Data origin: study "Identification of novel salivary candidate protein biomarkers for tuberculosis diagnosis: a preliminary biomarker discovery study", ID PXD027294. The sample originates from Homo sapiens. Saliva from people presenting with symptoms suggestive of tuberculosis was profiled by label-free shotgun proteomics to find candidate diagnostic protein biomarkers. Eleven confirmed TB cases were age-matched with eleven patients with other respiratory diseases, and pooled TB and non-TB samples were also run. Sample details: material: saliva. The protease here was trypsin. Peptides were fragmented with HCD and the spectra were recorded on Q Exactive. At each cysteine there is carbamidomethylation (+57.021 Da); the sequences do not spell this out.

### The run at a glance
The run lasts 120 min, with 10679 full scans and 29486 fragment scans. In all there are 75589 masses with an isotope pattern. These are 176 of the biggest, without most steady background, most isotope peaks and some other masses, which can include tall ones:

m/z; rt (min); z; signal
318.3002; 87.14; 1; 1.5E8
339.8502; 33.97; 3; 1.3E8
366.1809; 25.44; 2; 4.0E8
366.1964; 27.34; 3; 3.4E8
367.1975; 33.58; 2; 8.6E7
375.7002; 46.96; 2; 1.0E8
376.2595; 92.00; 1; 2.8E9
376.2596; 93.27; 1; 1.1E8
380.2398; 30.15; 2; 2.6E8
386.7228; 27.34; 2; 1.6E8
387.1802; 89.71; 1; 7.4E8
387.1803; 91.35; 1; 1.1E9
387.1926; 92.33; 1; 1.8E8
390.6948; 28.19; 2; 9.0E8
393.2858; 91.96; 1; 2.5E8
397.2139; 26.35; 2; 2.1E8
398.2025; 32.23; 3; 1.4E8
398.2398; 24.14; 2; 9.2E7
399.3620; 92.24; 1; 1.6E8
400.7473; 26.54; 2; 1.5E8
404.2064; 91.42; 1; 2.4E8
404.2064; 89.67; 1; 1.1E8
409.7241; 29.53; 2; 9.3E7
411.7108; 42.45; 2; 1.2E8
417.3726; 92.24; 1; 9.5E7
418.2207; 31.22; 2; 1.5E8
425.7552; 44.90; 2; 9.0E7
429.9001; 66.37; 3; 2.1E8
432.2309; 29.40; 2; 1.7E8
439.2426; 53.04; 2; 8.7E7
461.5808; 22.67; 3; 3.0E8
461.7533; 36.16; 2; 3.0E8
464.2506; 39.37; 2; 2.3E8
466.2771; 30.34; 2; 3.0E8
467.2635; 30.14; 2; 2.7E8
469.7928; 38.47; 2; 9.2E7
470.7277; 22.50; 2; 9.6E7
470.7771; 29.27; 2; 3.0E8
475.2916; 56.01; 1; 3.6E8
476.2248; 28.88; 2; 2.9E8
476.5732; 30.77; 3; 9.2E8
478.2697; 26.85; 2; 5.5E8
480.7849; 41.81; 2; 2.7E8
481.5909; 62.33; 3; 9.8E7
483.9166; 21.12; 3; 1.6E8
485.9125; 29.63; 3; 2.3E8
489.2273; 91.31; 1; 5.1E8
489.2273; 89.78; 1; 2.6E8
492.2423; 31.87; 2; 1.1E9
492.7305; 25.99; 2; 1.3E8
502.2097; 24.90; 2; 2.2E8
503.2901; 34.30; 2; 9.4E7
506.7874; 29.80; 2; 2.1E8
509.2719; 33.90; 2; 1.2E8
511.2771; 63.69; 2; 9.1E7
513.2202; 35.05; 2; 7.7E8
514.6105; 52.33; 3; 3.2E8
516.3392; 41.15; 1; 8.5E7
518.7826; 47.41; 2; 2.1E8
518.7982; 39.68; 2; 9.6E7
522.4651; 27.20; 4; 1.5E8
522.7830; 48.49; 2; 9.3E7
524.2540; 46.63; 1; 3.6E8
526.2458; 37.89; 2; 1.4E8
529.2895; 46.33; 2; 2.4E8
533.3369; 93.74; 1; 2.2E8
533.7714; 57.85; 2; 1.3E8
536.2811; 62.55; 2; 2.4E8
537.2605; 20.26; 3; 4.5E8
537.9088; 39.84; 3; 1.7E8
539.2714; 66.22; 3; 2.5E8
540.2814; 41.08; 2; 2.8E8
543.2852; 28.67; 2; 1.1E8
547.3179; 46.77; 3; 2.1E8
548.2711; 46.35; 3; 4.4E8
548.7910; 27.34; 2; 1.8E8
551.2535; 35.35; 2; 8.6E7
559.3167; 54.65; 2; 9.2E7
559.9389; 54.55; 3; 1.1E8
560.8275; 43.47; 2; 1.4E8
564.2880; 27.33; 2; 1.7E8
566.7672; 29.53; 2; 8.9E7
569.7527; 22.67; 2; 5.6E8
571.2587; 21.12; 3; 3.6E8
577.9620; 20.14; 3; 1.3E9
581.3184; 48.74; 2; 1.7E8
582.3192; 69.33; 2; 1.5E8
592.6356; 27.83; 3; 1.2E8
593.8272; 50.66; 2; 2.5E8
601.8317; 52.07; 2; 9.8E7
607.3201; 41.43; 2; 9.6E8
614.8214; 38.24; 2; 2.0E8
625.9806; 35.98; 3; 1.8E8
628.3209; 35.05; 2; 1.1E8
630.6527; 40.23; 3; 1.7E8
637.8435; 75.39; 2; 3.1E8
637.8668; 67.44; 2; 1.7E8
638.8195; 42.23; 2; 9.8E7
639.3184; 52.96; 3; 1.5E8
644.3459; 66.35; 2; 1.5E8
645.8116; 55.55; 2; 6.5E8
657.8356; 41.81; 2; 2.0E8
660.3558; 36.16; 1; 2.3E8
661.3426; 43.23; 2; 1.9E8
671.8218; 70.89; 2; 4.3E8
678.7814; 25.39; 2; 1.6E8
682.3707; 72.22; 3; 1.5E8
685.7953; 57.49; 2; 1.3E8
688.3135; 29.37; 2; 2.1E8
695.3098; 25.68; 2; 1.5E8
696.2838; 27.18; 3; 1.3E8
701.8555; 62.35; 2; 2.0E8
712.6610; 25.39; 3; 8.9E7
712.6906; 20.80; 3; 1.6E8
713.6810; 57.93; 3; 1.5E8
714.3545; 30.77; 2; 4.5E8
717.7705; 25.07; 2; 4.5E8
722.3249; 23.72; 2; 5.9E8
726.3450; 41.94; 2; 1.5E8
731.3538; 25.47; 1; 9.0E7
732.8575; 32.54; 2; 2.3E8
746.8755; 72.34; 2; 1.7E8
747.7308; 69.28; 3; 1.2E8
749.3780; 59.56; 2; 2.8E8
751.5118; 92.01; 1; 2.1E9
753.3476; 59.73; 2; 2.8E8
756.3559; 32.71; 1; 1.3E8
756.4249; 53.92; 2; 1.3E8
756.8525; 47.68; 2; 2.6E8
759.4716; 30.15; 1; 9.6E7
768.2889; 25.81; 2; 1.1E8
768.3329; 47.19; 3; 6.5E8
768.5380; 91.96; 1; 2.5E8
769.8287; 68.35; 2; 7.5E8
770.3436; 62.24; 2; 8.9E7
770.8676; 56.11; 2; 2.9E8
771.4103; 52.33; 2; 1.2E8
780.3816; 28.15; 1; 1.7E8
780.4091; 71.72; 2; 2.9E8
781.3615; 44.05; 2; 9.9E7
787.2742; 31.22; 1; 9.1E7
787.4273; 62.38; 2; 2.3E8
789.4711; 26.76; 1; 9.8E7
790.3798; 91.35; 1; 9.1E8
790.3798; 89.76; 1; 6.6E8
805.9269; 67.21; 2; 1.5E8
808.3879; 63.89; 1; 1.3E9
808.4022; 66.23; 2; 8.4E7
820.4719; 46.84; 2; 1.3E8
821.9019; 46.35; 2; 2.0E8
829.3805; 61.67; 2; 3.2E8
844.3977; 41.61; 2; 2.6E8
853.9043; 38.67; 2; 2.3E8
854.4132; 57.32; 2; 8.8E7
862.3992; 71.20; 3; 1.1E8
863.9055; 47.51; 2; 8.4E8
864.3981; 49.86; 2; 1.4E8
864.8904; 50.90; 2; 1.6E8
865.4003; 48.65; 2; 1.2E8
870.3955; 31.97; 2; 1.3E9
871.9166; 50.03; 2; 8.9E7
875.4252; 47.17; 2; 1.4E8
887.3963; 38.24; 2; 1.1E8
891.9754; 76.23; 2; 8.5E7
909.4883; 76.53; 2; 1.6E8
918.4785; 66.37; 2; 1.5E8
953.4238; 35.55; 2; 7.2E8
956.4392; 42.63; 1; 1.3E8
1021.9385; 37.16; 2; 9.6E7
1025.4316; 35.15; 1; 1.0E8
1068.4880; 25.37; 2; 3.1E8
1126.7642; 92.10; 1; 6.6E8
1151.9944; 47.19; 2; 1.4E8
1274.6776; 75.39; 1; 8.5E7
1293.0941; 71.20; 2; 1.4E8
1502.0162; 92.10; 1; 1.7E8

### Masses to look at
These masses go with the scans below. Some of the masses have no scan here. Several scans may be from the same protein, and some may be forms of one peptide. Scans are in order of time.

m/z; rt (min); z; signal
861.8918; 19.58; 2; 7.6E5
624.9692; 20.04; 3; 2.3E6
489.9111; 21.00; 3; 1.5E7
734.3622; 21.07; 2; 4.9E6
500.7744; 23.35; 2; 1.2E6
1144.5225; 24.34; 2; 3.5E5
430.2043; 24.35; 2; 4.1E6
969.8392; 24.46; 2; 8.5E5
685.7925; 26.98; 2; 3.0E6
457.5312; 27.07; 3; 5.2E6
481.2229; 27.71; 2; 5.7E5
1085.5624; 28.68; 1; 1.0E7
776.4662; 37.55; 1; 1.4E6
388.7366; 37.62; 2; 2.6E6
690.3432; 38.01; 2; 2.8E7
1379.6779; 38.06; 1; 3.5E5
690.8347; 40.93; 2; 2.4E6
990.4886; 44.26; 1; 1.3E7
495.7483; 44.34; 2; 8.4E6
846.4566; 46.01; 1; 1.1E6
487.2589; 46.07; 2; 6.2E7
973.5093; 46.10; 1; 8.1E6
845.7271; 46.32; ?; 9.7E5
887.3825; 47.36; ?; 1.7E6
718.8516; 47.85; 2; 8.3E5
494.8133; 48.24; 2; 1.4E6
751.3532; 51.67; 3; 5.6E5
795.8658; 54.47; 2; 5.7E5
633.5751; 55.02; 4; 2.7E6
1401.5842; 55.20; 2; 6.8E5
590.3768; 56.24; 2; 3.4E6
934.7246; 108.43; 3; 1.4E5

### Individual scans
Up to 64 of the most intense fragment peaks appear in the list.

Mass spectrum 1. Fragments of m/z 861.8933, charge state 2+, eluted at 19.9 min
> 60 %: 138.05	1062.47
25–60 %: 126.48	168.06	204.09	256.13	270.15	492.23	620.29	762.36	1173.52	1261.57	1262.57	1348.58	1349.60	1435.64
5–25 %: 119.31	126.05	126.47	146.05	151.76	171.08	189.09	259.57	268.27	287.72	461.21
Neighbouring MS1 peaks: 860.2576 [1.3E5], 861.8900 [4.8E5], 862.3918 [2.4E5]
Putative peptide: TSVSSAQGQDAAQSEEK
Probability correct: 99%
Interpreted peaks:
m/z 492.23: y4
m/z 620.29: y5 +Q
m/z 762.36: y7 +AA
m/z 1062.47: y10 +GQD
m/z 1261.57: y12 +AQ
m/z 1348.58: y13 +S
m/z 1435.64: y14 +S
m/z 189.09: b2 +TS
m/z 1173.52: y11-NH3
m/z 171.08: b2-H2O
m/z 270.15: b3-H2O
m/z 1262.57: y12 isotope

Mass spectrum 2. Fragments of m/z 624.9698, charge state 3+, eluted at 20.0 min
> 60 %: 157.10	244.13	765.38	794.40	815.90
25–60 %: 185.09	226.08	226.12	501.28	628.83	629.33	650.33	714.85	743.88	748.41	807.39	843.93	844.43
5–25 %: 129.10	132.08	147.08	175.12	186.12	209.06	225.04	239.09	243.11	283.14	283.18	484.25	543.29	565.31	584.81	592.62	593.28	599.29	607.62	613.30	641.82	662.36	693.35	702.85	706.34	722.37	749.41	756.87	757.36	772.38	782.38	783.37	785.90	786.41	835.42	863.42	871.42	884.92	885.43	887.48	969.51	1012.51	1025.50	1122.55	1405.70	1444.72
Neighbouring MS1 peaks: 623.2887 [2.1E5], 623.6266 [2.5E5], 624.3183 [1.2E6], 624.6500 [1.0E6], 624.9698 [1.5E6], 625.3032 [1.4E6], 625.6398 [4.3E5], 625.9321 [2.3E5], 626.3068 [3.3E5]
Putative peptide: NQTTEMRPER[Deamidated]QPQTR
Probability correct: 85%
Other contenders: NQTTEMRPERQ[Deamidated]PQTR - 5%
Positional isomers that this scan does not fully resolve.
Interpreted peaks for the first candidate:
m/z 175.12: y1 +R
m/z 501.28: y4 +PQT
m/z 629.33: y5 +Q
m/z 786.41: y6 +R[Deamidated]
m/z 1012.51: y8 +PE
m/z 584.81: y9++ +R
m/z 650.33: y10++ +M
m/z 714.85: y11++ +E
m/z 765.38: y12++ +T
m/z 815.90: y13++ +T
m/z 243.11: b2 +NQ
m/z 484.25: y4-NH3
m/z 641.82: y10-NH3++
m/z 706.34: y11-NH3++
m/z 756.87: y12-NH3++
m/z 807.39: y13-NH3++
m/z 871.42: y14-NH3++
m/z 226.08: b2-NH3
m/z 757.36: y12-NH3++ isotope

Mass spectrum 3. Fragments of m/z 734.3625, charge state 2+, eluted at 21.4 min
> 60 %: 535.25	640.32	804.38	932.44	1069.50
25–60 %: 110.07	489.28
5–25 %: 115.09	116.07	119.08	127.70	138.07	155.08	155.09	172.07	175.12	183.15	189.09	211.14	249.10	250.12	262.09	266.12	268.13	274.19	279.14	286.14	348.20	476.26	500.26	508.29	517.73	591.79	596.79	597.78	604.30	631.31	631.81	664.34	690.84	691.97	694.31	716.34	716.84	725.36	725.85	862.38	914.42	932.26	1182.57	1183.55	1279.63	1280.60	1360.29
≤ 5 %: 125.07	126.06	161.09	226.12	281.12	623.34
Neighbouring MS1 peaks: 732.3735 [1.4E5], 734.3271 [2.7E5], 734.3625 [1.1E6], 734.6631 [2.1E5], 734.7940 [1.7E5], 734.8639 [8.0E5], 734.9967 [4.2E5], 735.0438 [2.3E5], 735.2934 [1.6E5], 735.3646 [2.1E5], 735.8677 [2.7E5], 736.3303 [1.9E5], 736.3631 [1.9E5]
Putative peptide: STPLHQAEDSQVR
Probability correct: 99%
Interpreted peaks:
m/z 175.12: y1 +R
m/z 274.19: y2 +V
m/z 489.28: y4 +SQ
m/z 604.30: y5 +D
m/z 804.38: y7 +AE
m/z 932.44: y8 +Q
m/z 1069.50: y9 +H
m/z 535.25: y9++
m/z 1182.57: y10 +L
m/z 591.79: y10++
m/z 1279.63: y11 +P
m/z 640.32: y11++
m/z 690.84: y12++ +T
m/z 189.09: b2 +ST
m/z 286.14: b3 +P
m/z 664.34: b6 +LHQ
m/z 914.42: y8-H2O
m/z 631.31: y11-H2O++
m/z 631.81: y11-NH3++
m/z 268.13: b3-H2O
m/z 161.09: a2
m/z 725.36: p-H2O++
m/z 725.85: p-NH3++
m/z 183.15: int(PL-CO)
m/z 211.14: int(PL)
m/z 266.12: int(HQ)
m/z 348.20: int(PLH)
m/z 476.26: int(PLHQ)
m/z 110.07: immonium H

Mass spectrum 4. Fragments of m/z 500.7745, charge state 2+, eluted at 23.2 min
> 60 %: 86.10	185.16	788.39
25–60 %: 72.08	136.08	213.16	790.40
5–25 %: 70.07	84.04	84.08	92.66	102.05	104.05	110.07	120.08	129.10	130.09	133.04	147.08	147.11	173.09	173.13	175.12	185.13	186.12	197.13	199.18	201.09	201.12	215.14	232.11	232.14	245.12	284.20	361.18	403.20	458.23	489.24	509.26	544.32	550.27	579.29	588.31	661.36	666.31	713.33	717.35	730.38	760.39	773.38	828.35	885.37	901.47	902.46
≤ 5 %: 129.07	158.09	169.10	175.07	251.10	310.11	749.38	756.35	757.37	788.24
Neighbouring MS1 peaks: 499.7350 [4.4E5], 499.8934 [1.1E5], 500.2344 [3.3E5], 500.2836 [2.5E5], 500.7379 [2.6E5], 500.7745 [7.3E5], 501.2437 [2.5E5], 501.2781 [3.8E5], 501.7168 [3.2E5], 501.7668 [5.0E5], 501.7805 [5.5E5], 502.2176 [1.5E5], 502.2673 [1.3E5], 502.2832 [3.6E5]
Putative peptide: VLAEVQEGR
Probability correct: 99%
Interpreted peaks:
m/z 175.12: y1 +R
m/z 232.14: y2 +G
m/z 361.18: y3 +E
m/z 489.24: y4 +Q
m/z 245.12: y4++
m/z 588.31: y5 +V
m/z 717.35: y6 +E
m/z 788.39: y7 +A
m/z 901.47: y8 +L
m/z 213.16: b2 +VL
m/z 284.20: b3 +A
m/z 158.09: y1-NH3
m/z 185.16: a2
m/z 173.09: int(AE-CO)
m/z 185.13: int(LA)
m/z 201.09: int(AE)
m/z 72.08: immonium V
m/z 84.04: immonium E-H2O
m/z 86.10: immonium L/I
m/z 102.05: immonium E

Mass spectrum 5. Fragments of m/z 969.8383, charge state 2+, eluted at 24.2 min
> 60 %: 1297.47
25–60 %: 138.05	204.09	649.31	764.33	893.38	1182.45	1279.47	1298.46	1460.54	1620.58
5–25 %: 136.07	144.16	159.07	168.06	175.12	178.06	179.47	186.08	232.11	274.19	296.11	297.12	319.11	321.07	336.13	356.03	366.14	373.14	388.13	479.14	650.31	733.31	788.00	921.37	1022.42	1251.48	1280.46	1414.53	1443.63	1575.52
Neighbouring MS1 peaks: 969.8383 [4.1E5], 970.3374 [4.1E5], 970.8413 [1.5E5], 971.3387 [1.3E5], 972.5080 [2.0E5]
Putative peptide: TGCCYS[Formyl]CEEDSCQVR
Probability correct: 90%
Interpreted peaks:
m/z 175.12: y1 +R
m/z 274.19: y2 +V
m/z 649.31: y5 +SCQ
m/z 764.33: y6 +D
m/z 893.38: y7 +E
m/z 1022.42: y8 +E
m/z 1182.45: y9 +C
m/z 1297.47: y10 +S[Formyl]
m/z 1460.54: y11 +Y
m/z 1620.58: y12 +C
m/z 159.07: b2 +TG
m/z 319.11: b3 +C
m/z 479.14: b4 +C
m/z 1279.47: y10-H2O
m/z 1280.46: y10-NH3
m/z 321.07: int(CC)
m/z 136.07: immonium Y

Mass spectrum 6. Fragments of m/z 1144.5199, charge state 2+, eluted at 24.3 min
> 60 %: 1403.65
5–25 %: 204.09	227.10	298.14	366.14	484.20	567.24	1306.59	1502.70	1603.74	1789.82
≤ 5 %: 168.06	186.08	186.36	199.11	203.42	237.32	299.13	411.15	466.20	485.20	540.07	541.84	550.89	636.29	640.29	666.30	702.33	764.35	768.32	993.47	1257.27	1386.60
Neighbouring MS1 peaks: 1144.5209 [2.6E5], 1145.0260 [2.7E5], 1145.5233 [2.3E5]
Putative peptide: SNPEAGETVPGGQAQTGASTESGR
Probability correct: 90%
Interpreted peaks:
m/z 636.29: y6
m/z 764.35: y8 +GA
m/z 993.47: y10 +QT
m/z 1306.59: y14
m/z 1403.65: y15 +P
m/z 702.33: y15++
m/z 1502.70: y16 +V
m/z 1603.74: y17 +T
m/z 1789.82: y19 +GE
m/z 299.13: b3 +SNP
m/z 1386.60: y15-NH3
m/z 411.15: b4-NH3
m/z 768.32: b8-H2O
m/z 199.11: int(PE-CO)
m/z 227.10: int(PE)
m/z 298.14: int(PEA)
m/z 484.20: int(PEAGE)

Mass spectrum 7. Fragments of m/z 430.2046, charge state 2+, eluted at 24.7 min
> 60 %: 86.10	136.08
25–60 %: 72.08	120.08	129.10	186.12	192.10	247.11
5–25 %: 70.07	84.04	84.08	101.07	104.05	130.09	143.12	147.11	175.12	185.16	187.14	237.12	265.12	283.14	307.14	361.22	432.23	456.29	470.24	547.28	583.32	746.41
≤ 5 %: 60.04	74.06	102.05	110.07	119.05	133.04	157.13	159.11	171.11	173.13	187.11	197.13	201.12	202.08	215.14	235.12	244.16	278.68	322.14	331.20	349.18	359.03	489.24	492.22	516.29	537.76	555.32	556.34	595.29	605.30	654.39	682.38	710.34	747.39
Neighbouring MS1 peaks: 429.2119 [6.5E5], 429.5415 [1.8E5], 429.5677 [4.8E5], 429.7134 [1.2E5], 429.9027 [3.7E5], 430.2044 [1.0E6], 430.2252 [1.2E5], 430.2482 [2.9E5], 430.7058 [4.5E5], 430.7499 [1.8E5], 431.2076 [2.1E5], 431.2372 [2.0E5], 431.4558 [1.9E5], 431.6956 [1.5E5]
Putative peptide: YTYGKPM
Probability correct: 35%
Other contenders: anything else - 65%
Interpreted peaks:
m/z 247.11: y2 +PM
m/z 432.23: y4 +GK
m/z 595.29: y5 +Y
m/z 265.12: b2 +YT
m/z 710.34: b6
m/z 237.12: a2
m/z 322.14: int(TYG)
m/z 349.18: int(YGK)
m/z 70.07: immonium P
m/z 74.06: immonium T
m/z 84.08: immonium K-NH3
m/z 104.05: immonium M
m/z 136.08: immonium Y

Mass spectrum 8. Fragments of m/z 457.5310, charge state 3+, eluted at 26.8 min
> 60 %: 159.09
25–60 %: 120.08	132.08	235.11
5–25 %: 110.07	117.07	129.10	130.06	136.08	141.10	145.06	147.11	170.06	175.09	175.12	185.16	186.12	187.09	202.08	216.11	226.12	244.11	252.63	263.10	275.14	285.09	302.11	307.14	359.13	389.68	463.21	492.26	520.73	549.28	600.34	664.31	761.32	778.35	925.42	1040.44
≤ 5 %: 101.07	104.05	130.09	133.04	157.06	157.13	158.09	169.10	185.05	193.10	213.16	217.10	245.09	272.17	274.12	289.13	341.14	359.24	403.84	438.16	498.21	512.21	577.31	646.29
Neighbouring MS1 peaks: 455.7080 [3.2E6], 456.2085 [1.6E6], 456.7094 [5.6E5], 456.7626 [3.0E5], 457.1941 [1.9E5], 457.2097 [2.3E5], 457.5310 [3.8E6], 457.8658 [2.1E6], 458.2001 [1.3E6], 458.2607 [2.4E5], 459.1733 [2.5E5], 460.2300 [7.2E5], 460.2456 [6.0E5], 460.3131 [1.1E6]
Putative peptide: DFSLM[Oxidation]ASDDPEK
Probability correct: 90%
Interpreted peaks:
m/z 147.11: y1 +K
m/z 761.32: y7
m/z 263.10: b2 +DF
m/z 463.21: b4 +SL
m/z 129.10: y1-H2O
m/z 130.09: y1-NH3
m/z 245.09: b2-H2O
m/z 235.11: a2
m/z 104.05: immonium M
m/z 120.08: immonium F

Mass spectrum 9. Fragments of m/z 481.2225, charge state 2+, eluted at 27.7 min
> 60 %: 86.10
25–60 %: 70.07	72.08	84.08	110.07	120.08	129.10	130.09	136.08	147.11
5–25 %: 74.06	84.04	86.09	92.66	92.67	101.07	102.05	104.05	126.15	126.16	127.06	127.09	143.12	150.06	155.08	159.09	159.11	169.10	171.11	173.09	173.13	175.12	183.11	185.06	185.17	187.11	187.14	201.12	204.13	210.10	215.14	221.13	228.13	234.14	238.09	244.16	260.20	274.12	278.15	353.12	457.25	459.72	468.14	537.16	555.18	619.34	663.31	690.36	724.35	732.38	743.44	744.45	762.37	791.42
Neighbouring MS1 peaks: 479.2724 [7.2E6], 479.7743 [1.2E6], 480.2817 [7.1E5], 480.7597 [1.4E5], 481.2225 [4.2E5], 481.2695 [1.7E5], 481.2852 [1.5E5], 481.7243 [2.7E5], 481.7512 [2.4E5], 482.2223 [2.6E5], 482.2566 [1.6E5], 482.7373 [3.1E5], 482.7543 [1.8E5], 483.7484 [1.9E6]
Putative peptide: [Carbamyl]-GHDDSFLK
Probability correct: 90%
Interpreted peaks:
m/z 147.11: y1 +K
m/z 260.20: y2 +L
m/z 724.35: y6
m/z 238.09: b2 +[Carbamyl]-GH
m/z 353.12: b3 +D
m/z 468.14: b4 +D
m/z 555.18: b5 +S
m/z 129.10: y1-H2O
m/z 130.09: y1-NH3
m/z 537.16: b5-H2O
m/z 210.10: a2
m/z 84.08: immonium K-NH3
m/z 86.10: immonium L/I
m/z 110.07: immonium H
m/z 120.08: immonium F

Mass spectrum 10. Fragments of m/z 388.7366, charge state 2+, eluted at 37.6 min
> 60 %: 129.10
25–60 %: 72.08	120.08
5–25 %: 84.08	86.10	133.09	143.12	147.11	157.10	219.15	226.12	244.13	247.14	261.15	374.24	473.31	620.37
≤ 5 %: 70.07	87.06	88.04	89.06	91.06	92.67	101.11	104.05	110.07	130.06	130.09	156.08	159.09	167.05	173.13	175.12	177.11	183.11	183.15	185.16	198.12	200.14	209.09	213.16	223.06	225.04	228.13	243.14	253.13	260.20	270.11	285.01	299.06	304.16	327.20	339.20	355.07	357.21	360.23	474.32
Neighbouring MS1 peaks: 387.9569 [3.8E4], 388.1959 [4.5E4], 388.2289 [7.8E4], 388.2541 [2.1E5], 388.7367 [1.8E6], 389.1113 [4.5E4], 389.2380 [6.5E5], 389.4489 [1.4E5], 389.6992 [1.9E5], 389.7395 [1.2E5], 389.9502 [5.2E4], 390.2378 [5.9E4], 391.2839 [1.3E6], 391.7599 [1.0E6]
Putative peptide: GVFVLNK
Probability correct: 99%
Interpreted peaks:
m/z 147.11: y1 +K
m/z 261.15: y2 +N
m/z 374.24: y3 +L
m/z 473.31: y4 +V
m/z 620.37: y5 +F
m/z 360.23: y6++ +V
m/z 157.10: b2 +GV
m/z 304.16: b3 +F
m/z 130.09: y1-NH3
m/z 243.14: y2-H2O
m/z 244.13: y2-NH3
m/z 357.21: y3-NH3
m/z 129.10: a2
m/z 185.16: int(VL-CO)
m/z 200.14: int(LN-CO)
m/z 213.16: int(VL)
m/z 219.15: int(VF-CO)
m/z 228.13: int(LN)
m/z 247.14: int(VF)
m/z 327.20: int(VLN)
m/z 72.08: immonium V
m/z 84.08: immonium K-NH3
m/z 86.10: immonium L/I
m/z 87.06: immonium N
m/z 101.11: immonium K
m/z 120.08: immonium F

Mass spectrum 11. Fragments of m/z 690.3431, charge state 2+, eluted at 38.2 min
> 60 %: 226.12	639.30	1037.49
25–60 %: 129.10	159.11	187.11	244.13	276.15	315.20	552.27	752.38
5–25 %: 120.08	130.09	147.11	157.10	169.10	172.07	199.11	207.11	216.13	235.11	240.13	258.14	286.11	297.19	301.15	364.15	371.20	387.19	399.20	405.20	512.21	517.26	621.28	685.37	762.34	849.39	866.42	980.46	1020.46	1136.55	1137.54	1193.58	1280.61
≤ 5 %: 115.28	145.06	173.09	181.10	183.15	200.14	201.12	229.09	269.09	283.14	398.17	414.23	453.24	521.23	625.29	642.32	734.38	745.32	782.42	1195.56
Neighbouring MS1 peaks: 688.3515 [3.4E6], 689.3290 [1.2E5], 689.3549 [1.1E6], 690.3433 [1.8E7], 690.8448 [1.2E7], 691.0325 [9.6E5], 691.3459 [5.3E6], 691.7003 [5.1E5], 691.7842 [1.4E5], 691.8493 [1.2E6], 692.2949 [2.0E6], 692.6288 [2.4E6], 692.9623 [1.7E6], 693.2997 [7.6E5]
Putative peptide: VSGVGNNISFEEK
Probability correct: 99%
Interpreted peaks:
m/z 147.11: y1 +K
m/z 276.15: y2 +E
m/z 405.20: y3 +E
m/z 552.27: y4 +F
m/z 639.30: y5 +S
m/z 752.38: y6 +I
m/z 866.42: y7 +N
m/z 980.46: y8 +N
m/z 1037.49: y9 +G
m/z 1136.55: y10 +V
m/z 1193.58: y11 +G
m/z 1280.61: y12 +S
m/z 187.11: b2 +VS
m/z 244.13: b3 +G
m/z 129.10: y1-H2O
m/z 130.09: y1-NH3
m/z 258.14: y2-H2O
m/z 387.19: y3-H2O
m/z 621.28: y5-H2O
m/z 849.39: y7-NH3
m/z 1020.46: y9-NH3
m/z 169.10: b2-H2O
m/z 226.12: b3-H2O
m/z 159.11: a2
m/z 216.13: a3
m/z 145.06: int(SG)
m/z 157.10: int(GV)
m/z 172.07: int(GN)
m/z 201.12: int(IS)
m/z 207.11: int(SF-CO)
m/z 229.09: int(NN)
m/z 235.11: int(SF)
m/z 286.11: int(GNN)
m/z 301.15: int(SGVG)
m/z 364.15: int(SFE)
m/z 399.20: int(GNNI)
m/z 120.08: immonium F

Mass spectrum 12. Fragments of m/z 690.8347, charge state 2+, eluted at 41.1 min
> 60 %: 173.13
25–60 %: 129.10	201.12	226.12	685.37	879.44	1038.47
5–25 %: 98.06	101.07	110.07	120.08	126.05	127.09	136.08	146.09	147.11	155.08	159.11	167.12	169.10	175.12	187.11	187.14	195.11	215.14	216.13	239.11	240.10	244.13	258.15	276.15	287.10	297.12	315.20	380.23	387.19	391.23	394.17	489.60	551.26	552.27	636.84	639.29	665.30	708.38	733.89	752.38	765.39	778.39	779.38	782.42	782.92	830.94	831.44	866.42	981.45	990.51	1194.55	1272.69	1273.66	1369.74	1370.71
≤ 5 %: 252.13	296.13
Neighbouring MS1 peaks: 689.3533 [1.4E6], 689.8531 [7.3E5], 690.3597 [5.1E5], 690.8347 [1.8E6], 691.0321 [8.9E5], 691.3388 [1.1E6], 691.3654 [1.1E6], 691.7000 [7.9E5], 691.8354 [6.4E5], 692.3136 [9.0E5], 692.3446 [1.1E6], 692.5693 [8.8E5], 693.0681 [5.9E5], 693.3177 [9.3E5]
Compared with scan 11, this peptide measures about 0.98 Da heavier. Shared peaks include scan 11's b2, b3, y1, y2, y4, y5, y6 and y7. Moved by the same mass: that scan's y8 to 981.45, y9 to 1038.47, y11 to 1194.55.
Putative peptide: VSGVGN[Deamidated]NISFEEK
Probability correct: 95%
Interpreted peaks:
m/z 147.11: y1 +K
m/z 276.15: y2 +E
m/z 552.27: y4 +FE
m/z 639.29: y5 +S
m/z 752.38: y6 +I
m/z 866.42: y7 +N
m/z 981.45: y8 +N[Deamidated]
m/z 1038.47: y9 +G
m/z 1194.55: y11 +GV
m/z 187.11: b2 +VS
m/z 244.13: b3 +G
m/z 129.10: y1-H2O
m/z 258.15: y2-H2O
m/z 387.19: y3-H2O
m/z 169.10: b2-H2O
m/z 226.12: b3-H2O
m/z 159.11: a2
m/z 216.13: a3
m/z 287.10: int(GN[Deamidated]N)
m/z 120.08: immonium F

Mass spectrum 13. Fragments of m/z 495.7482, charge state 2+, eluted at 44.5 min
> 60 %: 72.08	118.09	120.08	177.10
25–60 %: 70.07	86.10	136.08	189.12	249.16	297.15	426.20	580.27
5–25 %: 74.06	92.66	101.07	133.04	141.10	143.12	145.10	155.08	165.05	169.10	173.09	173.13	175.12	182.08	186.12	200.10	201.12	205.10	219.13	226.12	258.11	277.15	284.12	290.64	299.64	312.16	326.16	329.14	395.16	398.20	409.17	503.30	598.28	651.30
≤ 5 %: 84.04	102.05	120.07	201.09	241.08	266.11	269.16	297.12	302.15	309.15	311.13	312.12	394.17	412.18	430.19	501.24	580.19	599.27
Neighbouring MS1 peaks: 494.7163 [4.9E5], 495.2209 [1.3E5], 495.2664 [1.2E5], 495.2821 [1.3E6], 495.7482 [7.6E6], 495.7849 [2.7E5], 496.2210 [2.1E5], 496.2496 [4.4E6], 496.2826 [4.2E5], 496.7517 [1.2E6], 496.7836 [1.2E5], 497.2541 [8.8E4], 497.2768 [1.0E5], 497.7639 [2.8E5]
Putative peptide: GFPAQEATAV
Probability correct: 98%
Interpreted peaks:
m/z 118.09: y1 +V
m/z 189.12: y2 +A
m/z 205.10: b2 +GF
m/z 302.15: b3 +P
m/z 177.10: a2
m/z 297.15: int(PAQ)
m/z 311.13: int(AQE-H2O)
m/z 329.14: int(AQE)
m/z 426.20: int(PAQE)
m/z 430.19: int(QEAT)
m/z 598.28: int(PAQEAT)
m/z 70.07: immonium P
m/z 72.08: immonium V
m/z 74.06: immonium T
m/z 84.04: immonium E-H2O
m/z 101.07: immonium Q
m/z 102.05: immonium E
m/z 120.08: immonium F

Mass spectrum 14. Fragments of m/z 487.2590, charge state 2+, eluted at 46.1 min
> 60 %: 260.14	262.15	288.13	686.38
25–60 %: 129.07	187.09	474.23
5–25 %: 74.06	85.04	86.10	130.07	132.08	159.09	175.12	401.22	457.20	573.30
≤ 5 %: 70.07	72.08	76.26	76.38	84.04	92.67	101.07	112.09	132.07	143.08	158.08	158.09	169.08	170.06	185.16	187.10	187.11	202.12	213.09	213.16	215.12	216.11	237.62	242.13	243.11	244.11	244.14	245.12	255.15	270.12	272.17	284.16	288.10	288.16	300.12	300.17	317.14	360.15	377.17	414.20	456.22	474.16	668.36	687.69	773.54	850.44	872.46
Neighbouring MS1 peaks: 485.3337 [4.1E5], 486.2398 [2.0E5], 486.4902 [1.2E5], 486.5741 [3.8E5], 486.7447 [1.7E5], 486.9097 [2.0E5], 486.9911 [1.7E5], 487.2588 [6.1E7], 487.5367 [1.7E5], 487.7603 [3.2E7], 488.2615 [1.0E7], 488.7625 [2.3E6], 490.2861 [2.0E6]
Putative peptide: TWLVPDSR
Probability correct: 99%
Interpreted peaks:
m/z 175.12: y1 +R
m/z 262.15: y2 +S
m/z 377.17: y3 +D
m/z 474.23: y4 +P
m/z 237.62: y4++
m/z 573.30: y5 +V
m/z 686.38: y6 +L
m/z 872.46: y7 +W
m/z 288.13: b2 +TW
m/z 401.22: b3 +L
m/z 158.09: y1-NH3
m/z 244.14: y2-H2O
m/z 245.12: y2-NH3
m/z 360.15: y3-NH3
m/z 456.22: y4-H2O
m/z 457.20: y4-NH3
m/z 668.36: y6-H2O
m/z 270.12: b2-H2O
m/z 74.06: a1
m/z 260.14: a2
m/z 185.16: int(LV-CO)
m/z 213.09: int(PD)
m/z 213.16: int(LV)
m/z 272.17: int(WL-CO)
m/z 300.12: int(PDS)
m/z 300.17: int(WL)
m/z 70.07: immonium P
m/z 72.08: immonium V
m/z 86.10: immonium L/I
m/z 112.09: immonium R-NH3
m/z 159.09: immonium W

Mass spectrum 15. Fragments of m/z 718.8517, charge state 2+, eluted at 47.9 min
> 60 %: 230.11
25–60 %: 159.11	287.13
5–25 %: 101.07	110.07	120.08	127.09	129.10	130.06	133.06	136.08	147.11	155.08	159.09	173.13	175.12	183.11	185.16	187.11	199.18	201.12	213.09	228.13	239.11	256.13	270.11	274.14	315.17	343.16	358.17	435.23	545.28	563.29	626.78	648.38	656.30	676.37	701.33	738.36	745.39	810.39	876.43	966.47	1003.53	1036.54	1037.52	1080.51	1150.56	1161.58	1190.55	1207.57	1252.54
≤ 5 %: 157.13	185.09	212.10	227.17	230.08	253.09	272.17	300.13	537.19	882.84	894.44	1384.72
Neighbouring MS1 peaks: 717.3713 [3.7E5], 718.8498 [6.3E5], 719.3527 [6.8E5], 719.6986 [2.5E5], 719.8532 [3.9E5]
Putative peptide: HTGPGILSMANAGPN
Probability correct: 99%
Interpreted peaks:
m/z 133.06: y1 +N
m/z 230.11: y2 +P
m/z 287.13: y3 +G
m/z 358.17: y4 +A
m/z 239.11: b2 +HT
m/z 563.29: b6
m/z 676.37: b7 +L
m/z 894.44: b9 +SM
m/z 1150.56: b12 +ANA
m/z 1207.57: b13 +G
m/z 212.10: y2-H2O
m/z 213.09: y2-NH3
m/z 270.11: y3-NH3
m/z 545.28: b6-H2O
m/z 745.39: b8-H2O
m/z 876.43: b9-H2O
m/z 1190.55: b13-NH3
m/z 648.38: a7
m/z 127.09: int(GP-CO)
m/z 155.08: int(GP)
m/z 173.13: int(LS-CO)
m/z 183.11: int(LS-H2O)
m/z 199.18: int(IL-CO)
m/z 201.12: int(LS)
m/z 227.17: int(IL)
m/z 256.13: int(TGP)
m/z 110.07: immonium H

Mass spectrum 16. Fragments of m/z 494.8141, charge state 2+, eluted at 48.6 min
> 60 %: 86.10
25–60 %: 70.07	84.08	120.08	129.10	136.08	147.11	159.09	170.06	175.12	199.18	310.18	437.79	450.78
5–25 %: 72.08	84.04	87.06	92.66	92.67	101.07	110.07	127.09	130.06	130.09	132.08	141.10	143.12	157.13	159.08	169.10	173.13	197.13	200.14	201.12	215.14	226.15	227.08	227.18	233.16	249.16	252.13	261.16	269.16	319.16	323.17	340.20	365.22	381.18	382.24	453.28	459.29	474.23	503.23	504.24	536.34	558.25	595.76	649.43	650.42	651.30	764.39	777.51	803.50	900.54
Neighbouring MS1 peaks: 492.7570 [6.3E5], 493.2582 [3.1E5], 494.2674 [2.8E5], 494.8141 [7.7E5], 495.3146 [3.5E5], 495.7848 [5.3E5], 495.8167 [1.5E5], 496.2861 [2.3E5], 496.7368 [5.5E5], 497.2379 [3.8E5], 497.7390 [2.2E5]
Putative peptide: APK[Carbamyl]LLIYK
Probability correct: 85%
Other contenders: [Carbamyl]-APKLLIYK - 5%
Positional isomers that this scan does not fully resolve.
Interpreted peaks for the first candidate:
m/z 147.11: y1 +K
m/z 310.18: y2 +Y
m/z 536.34: y4 +LI
m/z 649.43: y5 +L
m/z 459.29: y7++ +PK[Carbamyl]
m/z 169.10: b2 +AP
m/z 340.20: b3 +K[Carbamyl]
m/z 453.28: b4 +L
m/z 129.10: y1-H2O
m/z 130.09: y1-NH3
m/z 803.50: y6-NH3
m/z 450.78: y7-NH3++
m/z 323.17: b3-NH3
m/z 141.10: a2
m/z 382.24: int(PK[Carbamyl]L)
m/z 70.07: immonium P
m/z 84.08: immonium K-NH3
m/z 86.10: immonium L/I
m/z 136.08: immonium Y

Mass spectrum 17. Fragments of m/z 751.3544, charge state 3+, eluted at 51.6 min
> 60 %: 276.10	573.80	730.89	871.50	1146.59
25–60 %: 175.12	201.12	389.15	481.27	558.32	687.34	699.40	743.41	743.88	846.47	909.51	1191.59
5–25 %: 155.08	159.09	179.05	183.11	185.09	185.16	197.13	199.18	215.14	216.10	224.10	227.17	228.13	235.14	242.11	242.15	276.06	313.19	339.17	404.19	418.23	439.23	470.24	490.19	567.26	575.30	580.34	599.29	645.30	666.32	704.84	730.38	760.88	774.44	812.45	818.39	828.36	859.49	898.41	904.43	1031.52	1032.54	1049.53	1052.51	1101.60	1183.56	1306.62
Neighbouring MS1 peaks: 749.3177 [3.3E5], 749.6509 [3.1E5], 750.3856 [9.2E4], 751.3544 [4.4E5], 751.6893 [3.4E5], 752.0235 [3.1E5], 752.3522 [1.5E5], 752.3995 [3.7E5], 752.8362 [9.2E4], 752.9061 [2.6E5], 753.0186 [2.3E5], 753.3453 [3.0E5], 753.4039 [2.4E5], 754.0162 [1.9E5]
Putative peptide: GATGGLCDLTCPPTKVYKPCG
Probability correct: 90%
Interpreted peaks:
m/z 1049.53: y9
m/z 1146.59: y10 +P
m/z 573.80: y10++
m/z 1306.62: y11 +C
m/z 760.88: y13++ +LT
m/z 818.39: y14++ +D
m/z 898.41: y15++ +C
m/z 1031.52: y9-H2O
m/z 645.30: y11-NH3++
m/z 439.23: b6-H2O
m/z 216.10: int(TGG)
m/z 228.13: int(GGL)
m/z 389.15: int(LCD)
m/z 490.19: int(CDLT)

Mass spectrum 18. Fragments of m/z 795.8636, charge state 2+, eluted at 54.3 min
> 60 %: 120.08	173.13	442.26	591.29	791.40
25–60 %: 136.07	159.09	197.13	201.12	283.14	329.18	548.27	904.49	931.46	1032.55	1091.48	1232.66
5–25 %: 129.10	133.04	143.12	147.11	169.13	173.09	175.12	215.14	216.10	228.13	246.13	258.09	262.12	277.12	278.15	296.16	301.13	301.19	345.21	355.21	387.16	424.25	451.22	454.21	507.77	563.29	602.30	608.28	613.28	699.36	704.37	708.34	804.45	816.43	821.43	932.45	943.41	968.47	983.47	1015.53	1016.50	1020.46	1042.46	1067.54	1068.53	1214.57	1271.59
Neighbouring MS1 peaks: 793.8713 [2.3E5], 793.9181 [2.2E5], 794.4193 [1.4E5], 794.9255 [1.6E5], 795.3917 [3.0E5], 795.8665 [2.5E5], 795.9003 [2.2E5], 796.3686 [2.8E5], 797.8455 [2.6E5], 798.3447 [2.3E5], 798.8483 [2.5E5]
Putative peptide: [Carbamyl]-GATGGLCDLTCPPTK
Probability correct: 80%
Other contenders: anything else - 20%
Interpreted peaks:
m/z 147.11: y1 +K
m/z 345.21: y3 +PT
m/z 442.26: y4 +P
m/z 602.30: y5 +C
m/z 816.43: y7 +LT
m/z 931.46: y8 +D
m/z 1091.48: y9 +C
m/z 387.16: b5
m/z 129.10: y1-H2O
m/z 424.25: y4-H2O
m/z 133.04: immonium C(cam)

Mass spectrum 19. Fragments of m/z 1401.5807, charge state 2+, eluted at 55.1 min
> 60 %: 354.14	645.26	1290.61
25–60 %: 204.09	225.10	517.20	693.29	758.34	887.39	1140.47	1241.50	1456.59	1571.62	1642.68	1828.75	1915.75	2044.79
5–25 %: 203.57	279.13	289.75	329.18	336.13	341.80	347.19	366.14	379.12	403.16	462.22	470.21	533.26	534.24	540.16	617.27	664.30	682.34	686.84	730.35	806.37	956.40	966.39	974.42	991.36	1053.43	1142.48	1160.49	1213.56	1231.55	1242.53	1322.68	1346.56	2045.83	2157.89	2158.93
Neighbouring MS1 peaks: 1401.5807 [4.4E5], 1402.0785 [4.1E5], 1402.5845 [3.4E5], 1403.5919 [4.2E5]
Putative peptide: none found

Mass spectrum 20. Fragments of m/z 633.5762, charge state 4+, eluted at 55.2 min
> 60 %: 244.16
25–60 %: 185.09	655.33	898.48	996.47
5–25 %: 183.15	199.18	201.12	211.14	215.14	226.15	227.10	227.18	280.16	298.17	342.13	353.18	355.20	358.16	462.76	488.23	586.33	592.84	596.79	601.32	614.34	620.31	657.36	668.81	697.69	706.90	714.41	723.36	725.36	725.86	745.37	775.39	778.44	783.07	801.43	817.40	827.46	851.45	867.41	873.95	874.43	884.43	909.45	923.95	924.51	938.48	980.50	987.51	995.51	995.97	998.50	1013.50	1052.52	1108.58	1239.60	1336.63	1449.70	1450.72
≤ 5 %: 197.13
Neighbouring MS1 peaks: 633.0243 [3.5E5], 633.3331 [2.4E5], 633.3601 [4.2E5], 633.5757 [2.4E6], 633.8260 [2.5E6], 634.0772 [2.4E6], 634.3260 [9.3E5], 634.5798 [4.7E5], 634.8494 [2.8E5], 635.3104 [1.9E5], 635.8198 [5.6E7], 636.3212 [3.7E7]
Putative peptide: SPLGSPDRPWAKPEDPSLLEDPK
Probability correct: 99%
Interpreted peaks:
m/z 244.16: y2 +PK
m/z 488.23: y4 +ED
m/z 601.32: y5 +L
m/z 801.43: y7 +SL
m/z 898.48: y8 +P
m/z 1239.60: y11 +PED
m/z 620.31: y11++
m/z 745.37: y20+++
m/z 783.07: y21+++ +L
m/z 185.09: b2 +SP
m/z 298.17: b3 +L
m/z 355.20: b4 +G
m/z 817.40: b15++
m/z 909.45: b17++ +PS
m/z 226.15: y2-H2O
m/z 995.51: y9-H2O
m/z 996.47: y9-NH3
m/z 280.16: b3-H2O
m/z 183.15: int(PL-CO)
m/z 199.18: int(LL-CO)
m/z 201.12: int(SL)
m/z 211.14: int(PL)
m/z 227.10: int(PE)
m/z 227.18: int(LL)
m/z 342.13: int(PED)
m/z 358.16: int(LED)
m/z 655.33: int(PSLLED)
m/z 723.36: int(PDRPWA)

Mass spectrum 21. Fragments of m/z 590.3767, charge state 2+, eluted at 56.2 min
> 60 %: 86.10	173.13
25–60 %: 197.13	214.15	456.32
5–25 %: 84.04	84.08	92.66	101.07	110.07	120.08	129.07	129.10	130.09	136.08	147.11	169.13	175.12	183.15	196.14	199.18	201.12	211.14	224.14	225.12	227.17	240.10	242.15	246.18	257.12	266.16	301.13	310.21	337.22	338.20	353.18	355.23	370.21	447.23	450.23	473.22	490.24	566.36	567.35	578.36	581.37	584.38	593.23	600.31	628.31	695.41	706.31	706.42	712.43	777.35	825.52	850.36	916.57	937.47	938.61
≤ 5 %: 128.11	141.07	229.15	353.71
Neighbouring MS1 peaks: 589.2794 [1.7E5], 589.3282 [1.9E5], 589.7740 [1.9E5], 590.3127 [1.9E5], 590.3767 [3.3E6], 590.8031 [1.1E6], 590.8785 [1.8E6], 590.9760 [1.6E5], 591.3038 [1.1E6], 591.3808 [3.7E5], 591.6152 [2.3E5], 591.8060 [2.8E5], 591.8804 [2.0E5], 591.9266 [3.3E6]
Putative peptide: QLLLQQPLVK
Probability correct: 99%
Interpreted peaks:
m/z 147.11: y1 +K
m/z 246.18: y2 +V
m/z 456.32: y4 +PL
m/z 584.38: y5 +Q
m/z 712.43: y6 +Q
m/z 825.52: y7 +L
m/z 938.61: y8 +L
m/z 242.15: b2 +QL
m/z 355.23: b3 +L
m/z 129.10: y1-H2O
m/z 130.09: y1-NH3
m/z 229.15: y2-NH3
m/z 567.35: y5-NH3
m/z 695.41: y6-NH3
m/z 224.14: b2-H2O
m/z 225.12: b2-NH3
m/z 337.22: b3-H2O
m/z 338.20: b3-NH3
m/z 578.36: b5-H2O
m/z 706.42: b6-H2O
m/z 101.07: a1
m/z 214.15: a2
m/z 581.37: p-H2O++
m/z 183.15: int(PL-CO)
m/z 199.18: int(LL-CO)
m/z 211.14: int(PL)
m/z 227.17: int(LL)
m/z 257.12: int(QQ)
m/z 370.21: int(LQQ)
m/z 84.04: immonium Q-NH3
m/z 84.08: immonium K-NH3
m/z 86.10: immonium L/I

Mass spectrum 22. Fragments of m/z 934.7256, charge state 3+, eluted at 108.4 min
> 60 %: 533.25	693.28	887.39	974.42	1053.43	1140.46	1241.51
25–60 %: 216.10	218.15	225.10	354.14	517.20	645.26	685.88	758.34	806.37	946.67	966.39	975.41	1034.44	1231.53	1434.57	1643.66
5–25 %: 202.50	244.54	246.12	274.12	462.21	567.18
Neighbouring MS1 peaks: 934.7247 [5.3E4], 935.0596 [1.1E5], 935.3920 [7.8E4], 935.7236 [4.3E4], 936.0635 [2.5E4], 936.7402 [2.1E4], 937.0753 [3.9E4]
Putative peptide: not identified

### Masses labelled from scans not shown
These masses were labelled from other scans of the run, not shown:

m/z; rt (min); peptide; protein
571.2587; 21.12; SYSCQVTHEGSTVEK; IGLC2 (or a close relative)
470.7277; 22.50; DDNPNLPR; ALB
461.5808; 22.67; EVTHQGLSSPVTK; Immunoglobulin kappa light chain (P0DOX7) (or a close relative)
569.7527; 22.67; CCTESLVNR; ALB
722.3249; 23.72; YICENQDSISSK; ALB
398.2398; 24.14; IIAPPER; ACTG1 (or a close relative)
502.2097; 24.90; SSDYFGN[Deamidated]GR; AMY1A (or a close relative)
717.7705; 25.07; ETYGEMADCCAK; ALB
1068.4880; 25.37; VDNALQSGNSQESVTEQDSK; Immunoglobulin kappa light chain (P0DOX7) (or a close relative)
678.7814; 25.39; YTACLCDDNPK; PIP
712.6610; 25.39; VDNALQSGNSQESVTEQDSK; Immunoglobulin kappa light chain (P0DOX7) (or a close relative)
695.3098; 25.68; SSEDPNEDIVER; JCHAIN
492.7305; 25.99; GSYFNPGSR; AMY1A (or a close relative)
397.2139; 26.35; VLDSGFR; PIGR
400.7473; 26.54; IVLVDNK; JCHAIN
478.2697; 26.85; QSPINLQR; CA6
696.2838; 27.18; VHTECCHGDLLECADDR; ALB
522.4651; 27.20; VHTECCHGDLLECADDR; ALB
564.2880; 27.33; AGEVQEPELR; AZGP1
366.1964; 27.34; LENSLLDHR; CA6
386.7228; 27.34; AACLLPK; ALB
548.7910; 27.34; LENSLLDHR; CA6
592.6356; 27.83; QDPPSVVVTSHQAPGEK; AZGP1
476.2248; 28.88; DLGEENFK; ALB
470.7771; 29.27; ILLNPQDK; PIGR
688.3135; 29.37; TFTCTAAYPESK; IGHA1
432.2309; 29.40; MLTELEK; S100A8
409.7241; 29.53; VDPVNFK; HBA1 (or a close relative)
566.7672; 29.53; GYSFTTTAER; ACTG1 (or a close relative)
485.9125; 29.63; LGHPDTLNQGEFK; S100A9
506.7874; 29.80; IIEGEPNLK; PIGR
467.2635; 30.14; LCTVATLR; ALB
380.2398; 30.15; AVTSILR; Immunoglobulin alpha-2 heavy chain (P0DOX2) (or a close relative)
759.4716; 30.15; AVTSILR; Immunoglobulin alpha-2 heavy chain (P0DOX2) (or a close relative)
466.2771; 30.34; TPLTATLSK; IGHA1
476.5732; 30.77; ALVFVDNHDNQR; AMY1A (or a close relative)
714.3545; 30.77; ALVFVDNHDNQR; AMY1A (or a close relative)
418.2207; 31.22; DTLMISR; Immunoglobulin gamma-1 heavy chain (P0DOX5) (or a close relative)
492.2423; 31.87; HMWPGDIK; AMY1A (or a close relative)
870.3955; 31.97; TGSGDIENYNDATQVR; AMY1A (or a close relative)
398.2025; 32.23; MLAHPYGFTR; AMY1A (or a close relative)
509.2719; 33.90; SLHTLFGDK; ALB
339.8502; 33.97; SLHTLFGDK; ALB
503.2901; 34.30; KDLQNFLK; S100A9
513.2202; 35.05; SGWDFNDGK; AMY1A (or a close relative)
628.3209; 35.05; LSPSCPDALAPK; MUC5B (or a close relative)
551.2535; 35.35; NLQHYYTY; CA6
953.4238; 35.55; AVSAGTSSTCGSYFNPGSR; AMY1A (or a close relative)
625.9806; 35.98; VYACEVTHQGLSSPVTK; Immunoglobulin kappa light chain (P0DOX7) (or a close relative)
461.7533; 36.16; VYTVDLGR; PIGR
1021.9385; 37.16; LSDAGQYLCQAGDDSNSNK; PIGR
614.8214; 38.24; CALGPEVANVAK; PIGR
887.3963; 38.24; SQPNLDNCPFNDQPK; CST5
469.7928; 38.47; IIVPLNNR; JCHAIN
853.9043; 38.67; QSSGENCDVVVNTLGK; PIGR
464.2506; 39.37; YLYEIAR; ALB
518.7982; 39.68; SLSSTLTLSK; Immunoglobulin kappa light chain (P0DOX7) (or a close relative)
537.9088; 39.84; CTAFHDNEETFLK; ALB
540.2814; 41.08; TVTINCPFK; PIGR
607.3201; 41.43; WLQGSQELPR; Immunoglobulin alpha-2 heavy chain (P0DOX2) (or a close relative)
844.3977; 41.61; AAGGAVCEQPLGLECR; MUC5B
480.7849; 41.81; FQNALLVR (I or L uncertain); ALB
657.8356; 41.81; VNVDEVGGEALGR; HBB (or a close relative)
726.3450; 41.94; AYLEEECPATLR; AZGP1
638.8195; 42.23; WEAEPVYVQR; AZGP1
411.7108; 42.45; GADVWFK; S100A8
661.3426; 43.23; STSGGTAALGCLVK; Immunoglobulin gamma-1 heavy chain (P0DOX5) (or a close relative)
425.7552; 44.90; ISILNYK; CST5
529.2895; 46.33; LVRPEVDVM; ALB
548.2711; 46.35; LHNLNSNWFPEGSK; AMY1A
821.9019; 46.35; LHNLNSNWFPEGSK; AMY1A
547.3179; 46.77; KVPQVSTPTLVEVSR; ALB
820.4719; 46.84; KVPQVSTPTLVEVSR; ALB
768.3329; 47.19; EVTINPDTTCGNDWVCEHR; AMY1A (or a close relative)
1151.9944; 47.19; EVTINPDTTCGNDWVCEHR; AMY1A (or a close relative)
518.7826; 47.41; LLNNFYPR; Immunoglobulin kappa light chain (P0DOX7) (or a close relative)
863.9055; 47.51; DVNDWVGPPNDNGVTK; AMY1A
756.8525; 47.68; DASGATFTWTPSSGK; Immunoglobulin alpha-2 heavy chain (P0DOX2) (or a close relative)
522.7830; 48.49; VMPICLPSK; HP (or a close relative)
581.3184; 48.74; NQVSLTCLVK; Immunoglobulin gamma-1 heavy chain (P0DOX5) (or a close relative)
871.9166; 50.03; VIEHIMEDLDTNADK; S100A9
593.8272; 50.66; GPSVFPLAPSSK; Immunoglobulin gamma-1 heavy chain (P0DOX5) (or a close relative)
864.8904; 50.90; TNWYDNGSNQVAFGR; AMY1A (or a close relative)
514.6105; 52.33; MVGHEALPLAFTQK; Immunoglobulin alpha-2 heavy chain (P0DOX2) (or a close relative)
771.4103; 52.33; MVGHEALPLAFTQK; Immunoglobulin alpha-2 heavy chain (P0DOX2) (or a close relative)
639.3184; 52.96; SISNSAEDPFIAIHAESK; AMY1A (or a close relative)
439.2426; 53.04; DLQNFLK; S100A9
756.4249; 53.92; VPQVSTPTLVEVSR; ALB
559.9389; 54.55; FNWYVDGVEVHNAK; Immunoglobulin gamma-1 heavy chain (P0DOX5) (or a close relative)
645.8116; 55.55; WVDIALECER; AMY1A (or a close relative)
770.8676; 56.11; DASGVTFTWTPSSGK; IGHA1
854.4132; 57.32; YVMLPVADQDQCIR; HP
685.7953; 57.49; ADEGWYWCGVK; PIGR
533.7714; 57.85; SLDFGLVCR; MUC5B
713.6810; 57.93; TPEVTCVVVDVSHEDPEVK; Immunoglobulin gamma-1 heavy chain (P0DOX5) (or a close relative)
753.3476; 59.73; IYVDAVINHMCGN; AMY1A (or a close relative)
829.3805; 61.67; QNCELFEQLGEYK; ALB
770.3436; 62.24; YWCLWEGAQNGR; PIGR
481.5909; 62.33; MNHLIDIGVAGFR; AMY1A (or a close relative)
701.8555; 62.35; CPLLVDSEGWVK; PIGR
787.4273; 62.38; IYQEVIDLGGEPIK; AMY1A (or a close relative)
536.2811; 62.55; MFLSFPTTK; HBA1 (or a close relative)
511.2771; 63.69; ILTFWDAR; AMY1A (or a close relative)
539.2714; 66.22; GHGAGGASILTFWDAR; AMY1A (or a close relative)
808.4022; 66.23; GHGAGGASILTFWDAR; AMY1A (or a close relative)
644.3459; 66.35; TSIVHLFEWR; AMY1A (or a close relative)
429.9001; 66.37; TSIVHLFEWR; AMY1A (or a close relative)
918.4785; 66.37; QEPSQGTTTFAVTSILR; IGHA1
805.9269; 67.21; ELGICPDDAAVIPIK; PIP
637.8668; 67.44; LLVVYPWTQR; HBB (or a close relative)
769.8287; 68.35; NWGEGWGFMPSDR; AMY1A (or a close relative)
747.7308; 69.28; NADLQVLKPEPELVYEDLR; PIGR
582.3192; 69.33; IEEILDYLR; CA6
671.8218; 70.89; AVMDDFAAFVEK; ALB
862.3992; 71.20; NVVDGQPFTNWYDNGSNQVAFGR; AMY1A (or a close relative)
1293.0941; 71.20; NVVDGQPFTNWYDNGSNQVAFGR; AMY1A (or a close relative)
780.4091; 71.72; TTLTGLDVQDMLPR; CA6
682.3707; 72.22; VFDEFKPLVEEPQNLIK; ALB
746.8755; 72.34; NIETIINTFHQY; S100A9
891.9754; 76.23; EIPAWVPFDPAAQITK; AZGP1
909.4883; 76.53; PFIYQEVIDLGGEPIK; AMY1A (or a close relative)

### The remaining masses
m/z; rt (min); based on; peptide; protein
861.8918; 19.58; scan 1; TSVSSAQGQDAAQSEEK; CRNN
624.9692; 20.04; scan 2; NQTTEMRPER[Deamidated]QPQTR (site uncertain); CRNN
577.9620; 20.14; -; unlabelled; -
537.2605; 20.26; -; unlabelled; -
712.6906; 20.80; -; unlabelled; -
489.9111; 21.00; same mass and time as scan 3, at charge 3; STPLHQAEDSQVR; A2ML1
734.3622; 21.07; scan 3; STPLHQAEDSQVR; A2ML1
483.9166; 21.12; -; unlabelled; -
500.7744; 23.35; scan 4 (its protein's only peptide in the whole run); VLAEVQEGR; RARRES1 (rests on one peptide)
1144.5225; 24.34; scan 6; SNPEAGETVPGGQAQTGASTESGR; CRNN
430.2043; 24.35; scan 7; YTYGKPM (only a guess); A2ML1, if the peptide is right
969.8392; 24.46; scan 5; TGCCYS[Formyl]CEEDSCQVR; MUC5B
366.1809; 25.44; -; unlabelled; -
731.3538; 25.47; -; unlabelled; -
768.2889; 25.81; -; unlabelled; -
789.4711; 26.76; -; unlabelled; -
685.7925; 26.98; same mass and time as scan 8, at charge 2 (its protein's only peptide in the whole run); DFSLM[Oxidation]ASDDPEK; ACAP1 (rests on one peptide)
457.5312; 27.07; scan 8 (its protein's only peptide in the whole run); DFSLM[Oxidation]ASDDPEK; ACAP1 (rests on one peptide)
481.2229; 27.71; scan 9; [Carbamyl]-GHDDSFLK; A2ML1
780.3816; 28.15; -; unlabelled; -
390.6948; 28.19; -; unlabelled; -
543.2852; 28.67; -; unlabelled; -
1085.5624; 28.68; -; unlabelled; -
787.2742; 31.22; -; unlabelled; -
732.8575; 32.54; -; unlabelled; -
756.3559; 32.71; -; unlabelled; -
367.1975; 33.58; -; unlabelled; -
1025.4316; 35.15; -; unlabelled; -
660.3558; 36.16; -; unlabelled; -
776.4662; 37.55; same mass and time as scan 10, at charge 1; GVFVLNK; C3
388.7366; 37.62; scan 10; GVFVLNK; C3
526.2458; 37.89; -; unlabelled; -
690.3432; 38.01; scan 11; VSGVGNNISFEEK; A2ML1
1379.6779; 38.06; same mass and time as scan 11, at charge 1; VSGVGNNISFEEK; A2ML1
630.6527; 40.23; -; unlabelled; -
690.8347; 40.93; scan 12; VSGVGN[Deamidated]NISFEEK; A2ML1
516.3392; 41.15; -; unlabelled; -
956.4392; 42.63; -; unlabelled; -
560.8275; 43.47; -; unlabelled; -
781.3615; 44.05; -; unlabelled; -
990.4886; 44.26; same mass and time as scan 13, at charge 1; GFPAQEATAV; MUC5B
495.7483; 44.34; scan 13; GFPAQEATAV; MUC5B
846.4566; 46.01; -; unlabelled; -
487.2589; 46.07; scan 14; TWLVPDSR; MUC5B
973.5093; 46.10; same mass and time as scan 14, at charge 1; TWLVPDSR; MUC5B
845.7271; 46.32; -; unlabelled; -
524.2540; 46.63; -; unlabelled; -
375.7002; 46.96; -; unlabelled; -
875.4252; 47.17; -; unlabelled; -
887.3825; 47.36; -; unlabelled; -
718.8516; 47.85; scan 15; HTGPGILSMANAGPN; PPIA
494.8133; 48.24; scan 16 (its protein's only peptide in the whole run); APK[Carbamyl]LLIYK (site uncertain); IGKV1-5 (rests on one peptide)
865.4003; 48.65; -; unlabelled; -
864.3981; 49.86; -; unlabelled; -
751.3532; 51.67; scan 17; GATGGLCDLTCPPTKVYKPCG; MUC5B
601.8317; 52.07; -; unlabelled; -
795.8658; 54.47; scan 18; [Carbamyl]-GATGGLCDLTCPPTK (uncertain); MUC5B, if the peptide is right
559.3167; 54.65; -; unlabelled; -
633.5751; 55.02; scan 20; SPLGSPDRPWAKPEDPSLLEDPK; AKR1B10 (or a close relative)
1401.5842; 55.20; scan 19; unlabelled; -
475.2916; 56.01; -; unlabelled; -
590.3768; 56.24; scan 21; QLLLQQPLVK; A2ML1
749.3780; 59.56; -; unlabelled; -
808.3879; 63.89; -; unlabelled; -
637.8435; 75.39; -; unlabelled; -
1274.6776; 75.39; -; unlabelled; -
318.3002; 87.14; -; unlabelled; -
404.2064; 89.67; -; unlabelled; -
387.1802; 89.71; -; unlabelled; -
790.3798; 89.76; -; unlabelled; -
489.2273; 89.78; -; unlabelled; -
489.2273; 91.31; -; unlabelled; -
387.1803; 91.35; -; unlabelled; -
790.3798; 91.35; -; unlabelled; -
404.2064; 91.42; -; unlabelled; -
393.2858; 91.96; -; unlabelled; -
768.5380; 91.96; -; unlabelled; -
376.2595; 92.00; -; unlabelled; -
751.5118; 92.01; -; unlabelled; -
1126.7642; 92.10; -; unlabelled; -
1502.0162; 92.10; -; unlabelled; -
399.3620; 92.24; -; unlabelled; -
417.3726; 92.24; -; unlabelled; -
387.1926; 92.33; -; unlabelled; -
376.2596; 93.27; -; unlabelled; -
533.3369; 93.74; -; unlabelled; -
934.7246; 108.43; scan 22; unlabelled; -

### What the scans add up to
- Scans 1, 2 and 6: 3 peptides of Cornulin (CRNN, Q9UBG3). These scans cover residues 201-215, 391-414 and 462-478 of its 495 residues.
- Scans 3, 9, 11, 12 and 21: 4 peptides of Alpha-2-macroglobulin-like protein 1 (A2ML1, A8K2U0). These scans cover residues 98-110, 365-372, 718-730 and 1383-1392 of its 1454 residues. Scan 7 may belong here too.
- Scans 5, 13, 14 and 17: 4 peptides of Mucin-5B (MUC5B, Q9HC84). These scans cover residues 5249-5256, 5349-5369, 5647-5661 and 5753-5762 of its 5762 residues. Scan 18 may belong here too.